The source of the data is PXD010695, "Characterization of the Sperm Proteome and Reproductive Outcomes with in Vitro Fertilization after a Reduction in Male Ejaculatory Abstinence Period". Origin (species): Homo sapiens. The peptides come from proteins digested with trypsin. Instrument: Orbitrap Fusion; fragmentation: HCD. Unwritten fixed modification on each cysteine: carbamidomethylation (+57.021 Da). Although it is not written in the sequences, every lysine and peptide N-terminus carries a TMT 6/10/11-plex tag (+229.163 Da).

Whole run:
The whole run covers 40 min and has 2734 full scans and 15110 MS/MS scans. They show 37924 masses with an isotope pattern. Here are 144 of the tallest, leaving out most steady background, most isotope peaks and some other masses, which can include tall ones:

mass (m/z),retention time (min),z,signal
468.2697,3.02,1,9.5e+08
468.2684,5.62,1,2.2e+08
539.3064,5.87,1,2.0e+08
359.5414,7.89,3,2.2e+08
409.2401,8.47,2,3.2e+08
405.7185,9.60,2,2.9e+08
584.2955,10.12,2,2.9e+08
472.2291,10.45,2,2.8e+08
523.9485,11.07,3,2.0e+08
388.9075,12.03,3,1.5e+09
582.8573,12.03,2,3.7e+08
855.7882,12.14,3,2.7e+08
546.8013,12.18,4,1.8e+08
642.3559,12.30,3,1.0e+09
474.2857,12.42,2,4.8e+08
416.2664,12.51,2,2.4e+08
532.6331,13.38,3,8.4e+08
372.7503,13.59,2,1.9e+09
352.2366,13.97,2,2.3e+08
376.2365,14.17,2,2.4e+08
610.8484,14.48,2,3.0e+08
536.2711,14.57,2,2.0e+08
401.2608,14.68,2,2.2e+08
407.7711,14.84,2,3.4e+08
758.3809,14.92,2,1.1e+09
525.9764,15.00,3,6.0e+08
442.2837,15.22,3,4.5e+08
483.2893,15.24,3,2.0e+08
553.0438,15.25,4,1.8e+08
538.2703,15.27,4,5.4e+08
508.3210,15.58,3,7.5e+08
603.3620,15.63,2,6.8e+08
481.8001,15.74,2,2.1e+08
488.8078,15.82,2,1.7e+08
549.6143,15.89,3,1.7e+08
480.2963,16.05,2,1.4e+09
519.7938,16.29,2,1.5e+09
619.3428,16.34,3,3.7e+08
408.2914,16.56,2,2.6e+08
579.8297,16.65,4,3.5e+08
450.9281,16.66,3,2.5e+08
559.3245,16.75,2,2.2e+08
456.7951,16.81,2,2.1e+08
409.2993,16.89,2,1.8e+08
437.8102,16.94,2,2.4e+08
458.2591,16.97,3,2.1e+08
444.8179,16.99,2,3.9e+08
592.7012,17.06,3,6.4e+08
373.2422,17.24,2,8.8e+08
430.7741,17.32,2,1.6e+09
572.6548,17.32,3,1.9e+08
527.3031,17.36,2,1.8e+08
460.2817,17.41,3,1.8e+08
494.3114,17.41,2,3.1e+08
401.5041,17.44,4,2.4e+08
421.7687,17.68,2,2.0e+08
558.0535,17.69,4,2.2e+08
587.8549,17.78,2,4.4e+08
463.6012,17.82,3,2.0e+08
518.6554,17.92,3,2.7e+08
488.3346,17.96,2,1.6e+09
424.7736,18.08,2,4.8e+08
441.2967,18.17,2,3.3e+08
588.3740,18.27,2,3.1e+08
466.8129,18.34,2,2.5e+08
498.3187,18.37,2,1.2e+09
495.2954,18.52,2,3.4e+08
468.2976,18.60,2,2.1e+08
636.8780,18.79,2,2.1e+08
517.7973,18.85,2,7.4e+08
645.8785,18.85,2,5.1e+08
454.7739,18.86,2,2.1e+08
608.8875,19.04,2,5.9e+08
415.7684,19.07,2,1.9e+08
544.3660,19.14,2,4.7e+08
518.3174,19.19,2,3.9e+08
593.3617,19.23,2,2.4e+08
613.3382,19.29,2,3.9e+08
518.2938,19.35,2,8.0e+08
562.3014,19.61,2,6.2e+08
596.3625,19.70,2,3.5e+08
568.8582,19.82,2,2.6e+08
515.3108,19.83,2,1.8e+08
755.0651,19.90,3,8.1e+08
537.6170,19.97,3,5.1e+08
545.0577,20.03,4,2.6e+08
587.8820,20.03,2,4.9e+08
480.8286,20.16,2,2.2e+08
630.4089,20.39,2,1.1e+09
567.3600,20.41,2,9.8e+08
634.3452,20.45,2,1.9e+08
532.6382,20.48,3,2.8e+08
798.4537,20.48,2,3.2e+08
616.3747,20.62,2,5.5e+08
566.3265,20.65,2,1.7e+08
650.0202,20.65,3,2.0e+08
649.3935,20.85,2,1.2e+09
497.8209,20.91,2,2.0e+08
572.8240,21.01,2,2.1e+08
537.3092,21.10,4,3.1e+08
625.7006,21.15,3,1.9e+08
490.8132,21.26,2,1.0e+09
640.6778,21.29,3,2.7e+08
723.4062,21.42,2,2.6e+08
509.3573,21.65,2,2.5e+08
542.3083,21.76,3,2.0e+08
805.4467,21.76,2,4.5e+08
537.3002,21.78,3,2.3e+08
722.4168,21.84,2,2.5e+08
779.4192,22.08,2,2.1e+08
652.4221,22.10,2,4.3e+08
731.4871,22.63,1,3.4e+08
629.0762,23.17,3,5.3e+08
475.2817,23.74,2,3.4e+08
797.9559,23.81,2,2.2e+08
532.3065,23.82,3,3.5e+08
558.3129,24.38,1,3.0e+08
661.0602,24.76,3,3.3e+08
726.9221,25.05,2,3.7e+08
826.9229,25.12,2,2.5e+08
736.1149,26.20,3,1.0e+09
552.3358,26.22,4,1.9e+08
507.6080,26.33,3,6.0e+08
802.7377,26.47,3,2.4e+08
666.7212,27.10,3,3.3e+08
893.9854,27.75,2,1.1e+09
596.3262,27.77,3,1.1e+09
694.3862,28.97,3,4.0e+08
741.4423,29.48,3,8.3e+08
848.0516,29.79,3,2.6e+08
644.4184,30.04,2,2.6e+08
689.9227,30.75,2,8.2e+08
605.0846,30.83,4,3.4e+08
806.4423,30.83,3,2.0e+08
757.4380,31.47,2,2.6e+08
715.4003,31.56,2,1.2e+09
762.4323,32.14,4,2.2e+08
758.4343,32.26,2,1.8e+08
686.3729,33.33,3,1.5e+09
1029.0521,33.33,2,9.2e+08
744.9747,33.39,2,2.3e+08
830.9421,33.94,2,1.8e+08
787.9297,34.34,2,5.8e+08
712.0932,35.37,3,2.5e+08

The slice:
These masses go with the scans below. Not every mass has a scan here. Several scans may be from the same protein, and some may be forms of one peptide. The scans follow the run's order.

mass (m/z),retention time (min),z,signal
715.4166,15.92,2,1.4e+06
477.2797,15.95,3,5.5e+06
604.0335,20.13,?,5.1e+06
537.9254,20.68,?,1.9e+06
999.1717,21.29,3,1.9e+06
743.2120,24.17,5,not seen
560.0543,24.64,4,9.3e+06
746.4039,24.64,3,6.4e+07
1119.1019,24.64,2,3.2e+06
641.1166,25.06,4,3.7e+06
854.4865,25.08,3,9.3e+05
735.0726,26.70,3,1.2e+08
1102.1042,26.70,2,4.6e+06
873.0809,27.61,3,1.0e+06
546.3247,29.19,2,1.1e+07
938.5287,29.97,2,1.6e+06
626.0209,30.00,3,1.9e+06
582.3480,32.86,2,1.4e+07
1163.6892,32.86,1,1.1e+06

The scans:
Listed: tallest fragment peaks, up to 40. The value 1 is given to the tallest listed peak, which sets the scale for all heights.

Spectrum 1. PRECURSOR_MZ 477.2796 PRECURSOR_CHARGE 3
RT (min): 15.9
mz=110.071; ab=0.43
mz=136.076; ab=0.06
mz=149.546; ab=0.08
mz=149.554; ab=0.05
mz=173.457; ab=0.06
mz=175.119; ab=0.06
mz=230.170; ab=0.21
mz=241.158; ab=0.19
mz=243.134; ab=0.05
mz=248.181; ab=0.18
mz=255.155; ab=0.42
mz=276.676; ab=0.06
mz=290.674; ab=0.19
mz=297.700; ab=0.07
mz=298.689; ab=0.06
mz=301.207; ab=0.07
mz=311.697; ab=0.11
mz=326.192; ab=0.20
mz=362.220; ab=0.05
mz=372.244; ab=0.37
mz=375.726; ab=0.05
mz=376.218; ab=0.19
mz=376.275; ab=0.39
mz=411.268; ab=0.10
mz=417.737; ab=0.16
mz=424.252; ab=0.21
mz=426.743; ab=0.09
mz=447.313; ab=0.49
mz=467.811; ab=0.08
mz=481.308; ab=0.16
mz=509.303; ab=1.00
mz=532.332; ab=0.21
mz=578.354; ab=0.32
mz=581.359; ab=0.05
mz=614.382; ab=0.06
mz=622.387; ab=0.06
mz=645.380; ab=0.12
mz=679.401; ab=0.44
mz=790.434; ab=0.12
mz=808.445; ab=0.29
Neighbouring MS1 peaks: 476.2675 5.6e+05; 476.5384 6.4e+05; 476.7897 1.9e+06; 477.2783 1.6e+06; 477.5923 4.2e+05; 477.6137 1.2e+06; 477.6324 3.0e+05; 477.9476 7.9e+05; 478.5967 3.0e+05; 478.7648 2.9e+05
Peak assignments:
509.303 → b(3)
447.313 → y(2)
679.401 → y(4)
110.071 → H immonium
255.155 → b(3)^2
376.275 → y(1)
372.244 → b(2)
578.354 → y(3)
808.445 → y(5)
230.170 → whole tag
376.218 → b(5)^2
417.737 → b(6)-18^2
481.308 → a(3)
790.434 → y(5)-18
311.697 → b(4)^2
426.743 → b(6)^2
301.207 → b(1)
622.387 → b(4)
243.134 → IE internal
Best match: AAHIETMAK [99%]
Protein: Protein FAM161A (FAM161A, Q3B820)

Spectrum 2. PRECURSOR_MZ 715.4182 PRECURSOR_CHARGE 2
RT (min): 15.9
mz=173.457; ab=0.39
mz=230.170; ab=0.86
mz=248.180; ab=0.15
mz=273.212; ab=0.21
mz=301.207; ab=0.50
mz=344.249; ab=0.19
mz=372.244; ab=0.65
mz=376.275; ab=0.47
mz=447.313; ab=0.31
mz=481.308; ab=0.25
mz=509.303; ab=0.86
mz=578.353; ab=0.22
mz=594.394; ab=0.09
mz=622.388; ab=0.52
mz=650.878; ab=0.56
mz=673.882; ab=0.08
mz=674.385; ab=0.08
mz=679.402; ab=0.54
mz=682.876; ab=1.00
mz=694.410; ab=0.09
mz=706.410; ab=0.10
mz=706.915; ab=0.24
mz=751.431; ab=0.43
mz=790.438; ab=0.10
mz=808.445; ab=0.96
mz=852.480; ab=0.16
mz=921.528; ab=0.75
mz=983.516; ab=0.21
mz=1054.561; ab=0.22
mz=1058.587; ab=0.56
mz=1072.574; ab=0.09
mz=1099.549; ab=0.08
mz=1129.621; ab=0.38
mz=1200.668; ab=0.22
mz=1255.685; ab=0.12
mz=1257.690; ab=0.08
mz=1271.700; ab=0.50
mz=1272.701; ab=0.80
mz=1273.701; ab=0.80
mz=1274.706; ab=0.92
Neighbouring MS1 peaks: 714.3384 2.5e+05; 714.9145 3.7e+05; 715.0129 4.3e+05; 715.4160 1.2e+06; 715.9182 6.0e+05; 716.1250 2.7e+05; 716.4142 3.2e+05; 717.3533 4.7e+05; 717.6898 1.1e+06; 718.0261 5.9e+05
Same neutral mass as scan 1, at another charge and at about the same time. Recurring here: scan 1's b(2), b(3), b(4), y(1), y(2), y(3), y(4) and y(5).
Peak assignments:
808.445 → y(5)
509.303 → b(3)
230.170 → whole tag
921.528 → y(6)
372.244 → b(2)
1058.587 → y(7)
679.402 → y(4)
622.388 → b(4)
301.207 → b(1)
376.275 → y(1)
751.431 → b(5)
1129.621 → y(8)
447.313 → y(2)
481.308 → a(3)
1054.561 → b(8)
578.353 → y(3)
983.516 → b(7)
273.212 → a(1)
344.249 → a(2)
852.480 → b(6)
790.438 → y(5)-18
706.410 → p-18^2
594.394 → a(4)
Best match: AAHIETMAK [99%]
Protein: Protein FAM161A (FAM161A, Q3B820)

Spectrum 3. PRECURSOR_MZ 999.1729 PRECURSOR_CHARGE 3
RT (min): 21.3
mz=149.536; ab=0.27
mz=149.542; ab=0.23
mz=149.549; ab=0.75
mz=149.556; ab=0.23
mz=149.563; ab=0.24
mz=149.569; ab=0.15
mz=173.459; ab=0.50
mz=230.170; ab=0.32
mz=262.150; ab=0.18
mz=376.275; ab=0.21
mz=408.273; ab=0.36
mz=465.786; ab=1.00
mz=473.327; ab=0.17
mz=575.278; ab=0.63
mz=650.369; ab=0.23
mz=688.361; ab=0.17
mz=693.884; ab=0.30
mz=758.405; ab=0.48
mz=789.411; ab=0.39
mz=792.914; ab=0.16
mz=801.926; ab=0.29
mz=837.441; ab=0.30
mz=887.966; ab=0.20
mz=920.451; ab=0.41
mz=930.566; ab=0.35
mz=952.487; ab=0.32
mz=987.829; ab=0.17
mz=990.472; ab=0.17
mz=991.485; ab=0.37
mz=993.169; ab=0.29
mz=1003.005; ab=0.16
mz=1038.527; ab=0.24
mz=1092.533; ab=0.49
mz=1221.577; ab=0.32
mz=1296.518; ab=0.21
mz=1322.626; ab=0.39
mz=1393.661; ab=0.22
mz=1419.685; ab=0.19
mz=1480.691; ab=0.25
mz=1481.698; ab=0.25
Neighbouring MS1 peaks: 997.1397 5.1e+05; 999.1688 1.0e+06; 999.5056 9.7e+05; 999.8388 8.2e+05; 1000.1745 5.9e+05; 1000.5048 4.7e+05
Peak assignments:
465.786 → b(4)^2
575.278 → y(5)
1092.533 → y(10)
758.405 → b(10)^2
920.451 → y(8)
789.411 → y(7)
1322.626 → y(12)
991.485 → y(9)
408.273 → b(3)^2
930.566 → b(4)
952.487 → b(14)^2
230.170 → whole tag
1221.577 → y(11)
837.441 → b(12)^2
693.884 → b(9)^2
801.926 → b(11)^2
993.169 → p-18^3
1481.698 → y(14) 13C
1480.691 → y(14)
1038.527 → b(16)^2
650.369 → b(8)^2
1393.661 → y(13)
887.966 → b(13)^2
262.150 → y(2)
688.361 → y(6)
792.914 → b(11)-18^2
1003.005 → b(15)^2
Best match: IKDDGPSQSESATETAMTLPSESR [99%]
Protein: Leucine-rich repeat-containing protein 40 (LRRC40, Q9H9A6)

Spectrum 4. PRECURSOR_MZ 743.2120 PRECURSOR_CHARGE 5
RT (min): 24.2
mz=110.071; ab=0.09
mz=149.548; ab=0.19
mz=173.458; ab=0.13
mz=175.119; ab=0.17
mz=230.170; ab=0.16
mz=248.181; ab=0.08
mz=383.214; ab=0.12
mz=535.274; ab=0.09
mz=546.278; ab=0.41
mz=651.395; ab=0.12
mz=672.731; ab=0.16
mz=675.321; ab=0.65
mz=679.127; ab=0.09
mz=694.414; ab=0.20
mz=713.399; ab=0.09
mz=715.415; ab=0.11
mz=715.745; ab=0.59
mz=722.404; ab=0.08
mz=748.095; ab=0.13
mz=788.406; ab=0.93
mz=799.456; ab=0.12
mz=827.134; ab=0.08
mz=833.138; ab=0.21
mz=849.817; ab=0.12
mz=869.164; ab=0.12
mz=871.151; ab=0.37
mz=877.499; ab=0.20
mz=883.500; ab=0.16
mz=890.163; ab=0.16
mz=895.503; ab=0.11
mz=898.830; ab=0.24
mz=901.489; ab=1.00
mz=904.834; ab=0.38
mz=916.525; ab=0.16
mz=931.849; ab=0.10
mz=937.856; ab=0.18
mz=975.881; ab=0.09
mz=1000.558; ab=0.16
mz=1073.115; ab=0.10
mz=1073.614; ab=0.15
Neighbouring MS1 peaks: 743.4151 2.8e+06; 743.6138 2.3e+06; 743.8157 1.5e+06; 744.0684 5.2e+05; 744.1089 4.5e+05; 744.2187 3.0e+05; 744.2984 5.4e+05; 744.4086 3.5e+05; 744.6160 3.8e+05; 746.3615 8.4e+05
Peak assignments:
901.489 → y(7)
788.406 → y(6)
675.321 → y(5)
715.745 → b(13)^3
546.278 → y(4)
904.834 → b(19)^3
871.151 → b(18)^3
833.138 → b(17)^3
937.856 → b(20)^3
175.119 → y(1)
230.170 → whole tag
1000.558 → y(8)
672.731 → b(12)^3
1073.614 → b(13)^2 13C
748.095 → b(14)^3
383.214 → y(3)
799.456 → b(16)^3
715.415 → VKEE internal
1073.115 → b(13)^2
535.274 → b(3)
110.071 → H immonium
Best match: M[+15.9949]ASPVNVKEEVKEPPGTNTVILEYAHR [99%]
Protein: Small membrane A-kinase anchor protein (C2orf88, Q9BSF0)

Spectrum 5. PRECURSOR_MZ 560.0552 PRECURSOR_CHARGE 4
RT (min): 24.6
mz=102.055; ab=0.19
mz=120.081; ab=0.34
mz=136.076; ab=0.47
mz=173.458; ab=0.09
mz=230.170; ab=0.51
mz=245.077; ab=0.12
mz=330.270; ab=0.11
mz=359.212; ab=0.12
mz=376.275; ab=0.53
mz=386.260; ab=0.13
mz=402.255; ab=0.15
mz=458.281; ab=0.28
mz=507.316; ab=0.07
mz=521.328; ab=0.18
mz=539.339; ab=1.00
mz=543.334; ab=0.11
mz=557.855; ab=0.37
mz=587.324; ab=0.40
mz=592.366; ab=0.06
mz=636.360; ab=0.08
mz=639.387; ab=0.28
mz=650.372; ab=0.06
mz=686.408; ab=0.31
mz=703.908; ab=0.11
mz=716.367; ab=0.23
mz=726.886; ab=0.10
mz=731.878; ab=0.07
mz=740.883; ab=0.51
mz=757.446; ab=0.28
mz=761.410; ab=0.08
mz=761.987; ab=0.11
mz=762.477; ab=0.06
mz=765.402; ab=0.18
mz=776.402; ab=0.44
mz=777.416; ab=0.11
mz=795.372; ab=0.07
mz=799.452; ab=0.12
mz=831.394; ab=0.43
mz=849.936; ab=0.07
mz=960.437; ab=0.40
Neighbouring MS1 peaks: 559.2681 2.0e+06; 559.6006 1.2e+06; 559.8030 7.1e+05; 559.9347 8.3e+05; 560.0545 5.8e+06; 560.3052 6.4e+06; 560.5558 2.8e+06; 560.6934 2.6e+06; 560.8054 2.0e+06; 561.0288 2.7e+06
Peak assignments:
539.339 → y(2)
376.275 → y(1)
230.170 → whole tag
740.883 → b(8)^2
136.076 → Y immonium
776.402 → b(9)^2
831.394 → b(5)
587.324 → b(3)
960.437 → b(6)
557.855 → y(5)^2
120.081 → F immonium
686.408 → y(3)
458.281 → b(2)
639.387 → y(6)^2
757.446 → y(4)
716.367 → b(4)
102.055 → E immonium
765.402 → DEYK internal
521.328 → y(2)-18
245.077 → ED internal
359.212 → b(1)
703.908 → y(7)^2
849.936 → b(10)^2
731.878 → b(8)-18^2
650.372 → EYK internal
592.366 → YKA internal
Best match: EVEEDEYKAFYK [99%]
Protein: Endoplasmin (HSP90B1, P14625)

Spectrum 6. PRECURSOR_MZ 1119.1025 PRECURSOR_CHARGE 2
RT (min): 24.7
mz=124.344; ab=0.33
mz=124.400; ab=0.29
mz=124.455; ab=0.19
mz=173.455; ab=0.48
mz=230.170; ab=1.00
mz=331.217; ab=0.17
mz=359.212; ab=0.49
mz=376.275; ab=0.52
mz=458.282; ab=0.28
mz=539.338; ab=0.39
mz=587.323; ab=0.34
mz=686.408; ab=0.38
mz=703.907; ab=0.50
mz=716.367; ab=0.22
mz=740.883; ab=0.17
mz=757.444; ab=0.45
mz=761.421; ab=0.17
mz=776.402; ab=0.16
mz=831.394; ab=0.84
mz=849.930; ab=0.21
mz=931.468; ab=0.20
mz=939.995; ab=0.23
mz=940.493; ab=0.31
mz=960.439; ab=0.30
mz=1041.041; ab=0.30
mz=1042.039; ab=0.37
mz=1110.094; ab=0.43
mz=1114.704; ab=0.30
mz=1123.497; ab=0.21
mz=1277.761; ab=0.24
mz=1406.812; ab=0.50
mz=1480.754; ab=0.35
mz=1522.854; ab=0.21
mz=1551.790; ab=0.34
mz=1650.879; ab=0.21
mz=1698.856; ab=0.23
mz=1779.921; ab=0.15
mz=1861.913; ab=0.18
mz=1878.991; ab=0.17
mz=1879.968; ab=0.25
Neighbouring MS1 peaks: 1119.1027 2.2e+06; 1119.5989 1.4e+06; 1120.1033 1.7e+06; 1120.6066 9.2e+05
Same neutral mass as scan 5, in a different charge state and at about the same time. The peaks in common include that scan's b(8)^2, b(9)^2, b(10)^2, y(1), y(2), y(3), y(4) and y(7)^2.
Peak assignments:
230.170 → whole tag
831.394 → b(5)
376.275 → y(1)
703.907 → y(7)^2
1406.812 → y(7)
359.212 → b(1)
757.444 → y(4)
1110.094 → p-18^2
539.338 → y(2)
686.408 → y(3)
1480.754 → b(8)
1551.790 → b(9)
587.323 → b(3)
940.493 → y(11)^2 13C
1114.704 → y(5)
960.439 → b(6)
458.282 → b(2)
1277.761 → y(6)
939.995 → y(11)^2
1698.856 → b(10)
716.367 → b(4)
1123.497 → b(7)
849.930 → b(10)^2
1650.879 → y(9)
931.468 → b(11)^2
1861.913 → b(11)
331.217 → a(1)
1878.991 → y(11)
761.421 → y(8)^2
740.883 → b(8)^2
776.402 → b(9)^2
1779.921 → y(10)
Best match: EVEEDEYKAFYK [99%]
Protein: Endoplasmin (HSP90B1, P14625)

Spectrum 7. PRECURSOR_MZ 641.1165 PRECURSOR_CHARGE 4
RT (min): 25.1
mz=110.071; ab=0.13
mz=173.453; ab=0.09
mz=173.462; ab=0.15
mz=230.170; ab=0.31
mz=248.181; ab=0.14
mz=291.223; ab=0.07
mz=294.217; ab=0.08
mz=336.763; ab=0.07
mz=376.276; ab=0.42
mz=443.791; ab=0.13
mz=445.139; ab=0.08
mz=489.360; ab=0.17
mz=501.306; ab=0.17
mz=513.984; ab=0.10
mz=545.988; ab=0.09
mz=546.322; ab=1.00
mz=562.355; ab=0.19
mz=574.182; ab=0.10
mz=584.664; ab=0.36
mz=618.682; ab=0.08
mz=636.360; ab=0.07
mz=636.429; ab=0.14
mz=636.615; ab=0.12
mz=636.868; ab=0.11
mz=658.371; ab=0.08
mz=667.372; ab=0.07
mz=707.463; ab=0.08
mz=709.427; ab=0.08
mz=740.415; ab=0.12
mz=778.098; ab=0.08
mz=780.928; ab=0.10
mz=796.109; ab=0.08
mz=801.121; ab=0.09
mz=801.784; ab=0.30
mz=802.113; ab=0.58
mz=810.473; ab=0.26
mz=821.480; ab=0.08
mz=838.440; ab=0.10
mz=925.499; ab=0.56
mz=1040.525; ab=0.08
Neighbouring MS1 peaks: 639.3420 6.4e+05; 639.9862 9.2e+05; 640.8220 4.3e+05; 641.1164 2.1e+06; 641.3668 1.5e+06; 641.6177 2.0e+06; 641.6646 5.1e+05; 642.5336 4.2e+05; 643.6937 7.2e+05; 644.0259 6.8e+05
Peak assignments:
546.322 → b(8)^3
925.499 → y(5)
376.276 → y(1)
584.664 → b(9)^3
230.170 → whole tag
810.473 → y(4)
562.355 → y(2)
501.306 → b(5)^2
443.791 → b(4)^2
636.615 → p-18^4
636.868 → p-18^4 13C
838.440 → y(9)^2
780.928 → y(8)^2
294.217 → b(1)^2
709.427 → y(3)
1040.525 → y(6)
667.372 → b(11)^3
636.360 → DKY internal
Best match: KIADDKYN[+0.9840]DTFWK [98%]
Protein: Endoplasmin (HSP90B1, P14625)

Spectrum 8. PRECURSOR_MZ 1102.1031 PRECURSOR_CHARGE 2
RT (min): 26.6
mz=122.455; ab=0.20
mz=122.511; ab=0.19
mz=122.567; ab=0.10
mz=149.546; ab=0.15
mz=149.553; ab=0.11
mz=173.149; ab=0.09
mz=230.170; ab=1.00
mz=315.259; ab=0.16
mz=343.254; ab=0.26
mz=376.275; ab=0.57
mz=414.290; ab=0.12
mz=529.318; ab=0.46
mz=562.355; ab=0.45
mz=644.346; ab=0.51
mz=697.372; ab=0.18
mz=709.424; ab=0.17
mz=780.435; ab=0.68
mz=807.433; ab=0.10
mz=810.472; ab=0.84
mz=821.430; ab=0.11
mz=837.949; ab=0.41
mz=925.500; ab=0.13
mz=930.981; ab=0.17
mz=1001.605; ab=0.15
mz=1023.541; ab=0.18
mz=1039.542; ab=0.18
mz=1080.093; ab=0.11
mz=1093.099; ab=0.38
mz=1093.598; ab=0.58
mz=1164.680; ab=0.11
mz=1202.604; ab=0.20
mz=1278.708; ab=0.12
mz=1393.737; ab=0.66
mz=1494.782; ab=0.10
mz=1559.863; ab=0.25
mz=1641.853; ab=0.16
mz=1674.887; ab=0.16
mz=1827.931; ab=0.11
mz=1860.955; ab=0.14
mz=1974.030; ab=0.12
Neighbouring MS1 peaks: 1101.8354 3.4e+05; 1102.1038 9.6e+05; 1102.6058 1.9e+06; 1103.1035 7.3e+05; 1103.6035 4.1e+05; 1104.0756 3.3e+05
Compared with scan 7, this peptide measures about 358.25 Da lighter. Shared peaks include that scan's y(1), y(2), y(3), y(4) and y(5).
Peak assignments:
230.170 → whole tag
810.472 → y(4)
780.435 → y(8)^2
1393.737 → b(8)
1093.598 → p-17^2
376.275 → y(1)
644.346 → b(4)
529.318 → b(3)
562.355 → y(2)
837.949 → y(9)^2
1093.099 → p-18^2
343.254 → b(1)
1559.863 → y(8)
1202.604 → y(7)
697.372 → b(8)^2
1039.542 → y(6)
930.981 → y(11)^2
709.424 → y(3)
1674.887 → y(9)
315.259 → a(1)
1641.853 → b(10)
1001.605 → b(5)
1860.955 → y(11)
925.500 → y(5)
414.290 → b(2)
1278.708 → b(7)
1827.931 → b(11)
821.430 → b(10)^2
1494.782 → b(9)
Best match: IADDKYNDTFWK [99%]
Protein: Endoplasmin (HSP90B1, P14625)

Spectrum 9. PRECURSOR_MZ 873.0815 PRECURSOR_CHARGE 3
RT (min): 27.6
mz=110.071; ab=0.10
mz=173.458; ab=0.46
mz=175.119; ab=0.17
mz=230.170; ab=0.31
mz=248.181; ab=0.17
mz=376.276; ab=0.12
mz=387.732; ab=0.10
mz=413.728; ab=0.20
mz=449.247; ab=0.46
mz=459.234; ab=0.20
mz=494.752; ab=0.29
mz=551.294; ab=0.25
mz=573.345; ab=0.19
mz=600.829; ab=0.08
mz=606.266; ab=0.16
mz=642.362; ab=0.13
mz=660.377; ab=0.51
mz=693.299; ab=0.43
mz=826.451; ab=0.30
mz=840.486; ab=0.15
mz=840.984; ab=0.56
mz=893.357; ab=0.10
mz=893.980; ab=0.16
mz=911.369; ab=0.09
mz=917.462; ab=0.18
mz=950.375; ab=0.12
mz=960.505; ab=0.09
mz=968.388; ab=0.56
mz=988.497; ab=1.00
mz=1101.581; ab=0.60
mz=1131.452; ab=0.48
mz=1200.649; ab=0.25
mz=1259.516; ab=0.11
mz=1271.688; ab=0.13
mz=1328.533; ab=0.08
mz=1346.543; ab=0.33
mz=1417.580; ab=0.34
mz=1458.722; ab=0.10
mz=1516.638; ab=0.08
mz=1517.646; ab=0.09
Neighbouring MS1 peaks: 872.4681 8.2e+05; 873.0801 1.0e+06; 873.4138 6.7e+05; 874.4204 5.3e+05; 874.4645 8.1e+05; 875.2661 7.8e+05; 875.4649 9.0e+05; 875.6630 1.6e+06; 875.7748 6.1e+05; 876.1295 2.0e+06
Peak assignments:
988.497 → b(7)
1101.581 → b(8)
968.388 → y(8)
660.377 → b(4)
1131.452 → y(9)
693.299 → y(6)
1417.580 → y(12)
1346.543 → y(11)
230.170 → whole tag
1200.649 → b(9)
573.345 → b(3)
917.462 → b(6)
175.119 → y(1)
606.266 → y(5)
1271.688 → b(10)
642.362 → b(4)-18
950.375 → y(8)-18
1259.516 → y(10)
893.357 → y(7)-18
960.505 → a(7)
1517.646 → y(13) 13C
911.369 → y(7)
1328.533 → y(11)-18
1516.638 → y(13)
Best match: LTESPCALVASQYGW[+31.9898]SGNMER [90%]
Protein: Endoplasmin (HSP90B1, P14625)

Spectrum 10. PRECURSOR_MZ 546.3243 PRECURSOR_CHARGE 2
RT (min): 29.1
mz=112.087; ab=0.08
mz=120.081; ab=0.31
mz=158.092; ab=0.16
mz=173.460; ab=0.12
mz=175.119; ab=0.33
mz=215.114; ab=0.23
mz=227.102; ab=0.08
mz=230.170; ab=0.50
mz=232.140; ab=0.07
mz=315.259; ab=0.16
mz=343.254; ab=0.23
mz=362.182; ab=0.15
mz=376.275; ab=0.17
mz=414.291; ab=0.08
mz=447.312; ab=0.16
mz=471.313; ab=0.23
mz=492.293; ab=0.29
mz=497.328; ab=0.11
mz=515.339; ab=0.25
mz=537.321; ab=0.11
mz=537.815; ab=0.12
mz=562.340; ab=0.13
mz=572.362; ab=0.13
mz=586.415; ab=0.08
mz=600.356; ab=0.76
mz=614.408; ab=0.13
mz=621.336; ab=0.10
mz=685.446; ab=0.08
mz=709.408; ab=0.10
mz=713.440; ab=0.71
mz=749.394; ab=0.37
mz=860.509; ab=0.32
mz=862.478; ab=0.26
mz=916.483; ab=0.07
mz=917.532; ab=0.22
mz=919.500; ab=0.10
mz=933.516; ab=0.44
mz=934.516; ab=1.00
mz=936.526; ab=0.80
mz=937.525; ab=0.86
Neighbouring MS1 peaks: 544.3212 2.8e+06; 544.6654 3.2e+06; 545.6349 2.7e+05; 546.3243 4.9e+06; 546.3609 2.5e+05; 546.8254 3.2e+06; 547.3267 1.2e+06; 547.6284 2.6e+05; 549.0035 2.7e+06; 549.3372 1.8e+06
Peak assignments:
600.356 → b(3)
713.440 → b(4)
230.170 → whole tag
749.394 → y(6)
175.119 → y(1)
860.509 → b(5)
120.081 → F immonium
492.293 → y(4)
215.114 → y(2)-17
343.254 → b(1)
471.313 → b(2)
917.532 → b(6)
158.092 → y(1)-17
315.259 → a(1)
362.182 → y(3)-17
572.362 → a(3)
537.815 → p-17^2
537.321 → p-18^2
621.336 → y(5)
112.087 → R-17 immonium
685.446 → a(4)
232.140 → y(2)
Best match: LQELFGR [99%]
Protein: Tetratricopeptide repeat protein 27 (TTC27, Q6P3X3)

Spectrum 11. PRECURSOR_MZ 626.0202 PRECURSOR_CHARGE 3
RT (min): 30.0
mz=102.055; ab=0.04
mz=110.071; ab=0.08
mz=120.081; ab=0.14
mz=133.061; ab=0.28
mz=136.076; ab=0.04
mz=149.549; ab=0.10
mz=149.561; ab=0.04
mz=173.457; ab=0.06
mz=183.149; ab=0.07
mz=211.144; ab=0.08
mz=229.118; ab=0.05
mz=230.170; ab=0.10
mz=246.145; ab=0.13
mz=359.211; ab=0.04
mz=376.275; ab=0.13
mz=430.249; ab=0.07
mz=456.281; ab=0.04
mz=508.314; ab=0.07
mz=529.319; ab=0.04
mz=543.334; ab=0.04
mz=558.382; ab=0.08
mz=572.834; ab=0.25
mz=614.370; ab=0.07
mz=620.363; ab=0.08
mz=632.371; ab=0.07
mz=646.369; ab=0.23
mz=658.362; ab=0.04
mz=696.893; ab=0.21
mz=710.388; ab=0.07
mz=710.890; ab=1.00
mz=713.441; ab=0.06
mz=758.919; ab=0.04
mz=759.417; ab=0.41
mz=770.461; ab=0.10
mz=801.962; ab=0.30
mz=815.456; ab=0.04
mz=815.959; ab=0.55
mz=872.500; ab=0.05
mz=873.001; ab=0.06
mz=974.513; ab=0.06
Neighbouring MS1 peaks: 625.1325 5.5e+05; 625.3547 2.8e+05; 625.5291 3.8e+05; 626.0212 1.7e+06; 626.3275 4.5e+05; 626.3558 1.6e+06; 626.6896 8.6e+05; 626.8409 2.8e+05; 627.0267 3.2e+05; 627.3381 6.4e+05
Peak assignments:
710.890 → b(8)^2
815.959 → b(10)^2
759.417 → b(9)^2
133.061 → y(1)
572.834 → b(6)^2
646.369 → b(7)^2
120.081 → F immonium
246.145 → y(2)
230.170 → whole tag
211.144 → PL internal
183.149 → PL-28 internal
430.249 → b(2)
508.314 → b(5)^2
873.001 → b(11)^2 13C
229.118 → y(2)-17
872.500 → b(11)^2
102.055 → E immonium
359.211 → b(1)
456.281 → y(4)
529.319 → b(3)
658.362 → b(4)
Best match: EAVEKEFEPLLN [99%]
Protein: Endoplasmin (HSP90B1, P14625)

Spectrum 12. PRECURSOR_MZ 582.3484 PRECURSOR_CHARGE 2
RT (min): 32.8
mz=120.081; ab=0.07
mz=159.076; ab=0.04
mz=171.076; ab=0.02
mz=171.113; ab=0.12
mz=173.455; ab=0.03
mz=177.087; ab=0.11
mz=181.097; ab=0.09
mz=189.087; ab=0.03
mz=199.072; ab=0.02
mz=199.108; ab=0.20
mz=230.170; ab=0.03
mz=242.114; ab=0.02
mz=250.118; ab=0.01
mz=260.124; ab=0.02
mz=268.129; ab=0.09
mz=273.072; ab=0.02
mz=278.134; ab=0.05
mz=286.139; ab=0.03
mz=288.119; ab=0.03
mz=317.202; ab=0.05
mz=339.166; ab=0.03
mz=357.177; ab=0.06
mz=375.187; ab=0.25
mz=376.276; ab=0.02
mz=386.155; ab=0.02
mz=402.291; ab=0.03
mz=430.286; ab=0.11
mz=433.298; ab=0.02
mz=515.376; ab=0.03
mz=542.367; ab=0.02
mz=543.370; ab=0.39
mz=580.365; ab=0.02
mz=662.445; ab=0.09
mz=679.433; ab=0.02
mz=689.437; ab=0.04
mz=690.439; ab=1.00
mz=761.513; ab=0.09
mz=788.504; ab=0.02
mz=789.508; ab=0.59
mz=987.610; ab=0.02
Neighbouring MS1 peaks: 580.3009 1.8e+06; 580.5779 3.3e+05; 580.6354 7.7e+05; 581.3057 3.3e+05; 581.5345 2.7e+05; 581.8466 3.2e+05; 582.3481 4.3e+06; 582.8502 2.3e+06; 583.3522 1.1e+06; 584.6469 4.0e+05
Peak assignments:
690.439 → b(4)
789.508 → b(5)
543.370 → b(3)
375.187 → y(4)
199.108 → PT internal
171.113 → PT-28 internal
430.286 → b(2)
177.087 → y(2)
662.445 → a(4)
761.513 → a(5)
268.129 → PTS-18 internal
181.097 → PT-18 internal
120.081 → F immonium
357.177 → y(4)-18
278.134 → y(3)
317.202 → b(1)
159.076 → y(2)-18
230.170 → whole tag
189.087 → TS internal
402.291 → a(2)
286.139 → PTS internal
515.376 → a(3)
987.610 → b(7)
260.124 → y(3)-18
171.076 → TS-18 internal
Best match: SILFVPTSA [99%]
Protein: Endoplasmin (HSP90B1, P14625)

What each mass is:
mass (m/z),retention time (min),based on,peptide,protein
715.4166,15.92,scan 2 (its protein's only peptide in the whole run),AAHIETMAK,FAM161A (rests on one peptide)
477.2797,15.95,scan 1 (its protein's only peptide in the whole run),AAHIETMAK,FAM161A (rests on one peptide)
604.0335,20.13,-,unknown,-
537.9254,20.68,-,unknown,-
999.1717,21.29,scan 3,IKDDGPSQSESATETAMTLPSESR,LRRC40
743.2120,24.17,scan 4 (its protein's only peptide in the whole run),M[+15.9949]ASPVNVKEEVKEPPGTNTVILEYAHR,C2orf88 (rests on one peptide)
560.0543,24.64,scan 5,EVEEDEYKAFYK,HSP90B1
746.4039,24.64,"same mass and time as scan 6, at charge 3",EVEEDEYKAFYK,HSP90B1
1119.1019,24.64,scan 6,EVEEDEYKAFYK,HSP90B1
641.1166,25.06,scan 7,KIADDKYN[+0.9840]DTFWK,HSP90B1
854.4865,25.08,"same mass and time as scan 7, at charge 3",KIADDKYN[+0.9840]DTFWK,HSP90B1
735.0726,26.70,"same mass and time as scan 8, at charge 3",IADDKYNDTFWK,HSP90B1
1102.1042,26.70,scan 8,IADDKYNDTFWK,HSP90B1
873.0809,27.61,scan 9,LTESPCALVASQYGW[+31.9898]SGNMER,HSP90B1
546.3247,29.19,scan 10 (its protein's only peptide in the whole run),LQELFGR,TTC27 (rests on one peptide)
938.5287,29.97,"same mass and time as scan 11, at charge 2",EAVEKEFEPLLN,HSP90B1
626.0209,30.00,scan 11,EAVEKEFEPLLN,HSP90B1
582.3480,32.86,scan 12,SILFVPTSA,HSP90B1
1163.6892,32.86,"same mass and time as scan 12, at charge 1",SILFVPTSA,HSP90B1

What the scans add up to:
- Scans 5, 6, 7, 8, 9, 11 and 12: 6 peptides of Endoplasmin (HSP90B1, P14625). These scans cover residues 349-360, 385-393, 474-486, 609-620 and 640-660 of its 803 residues.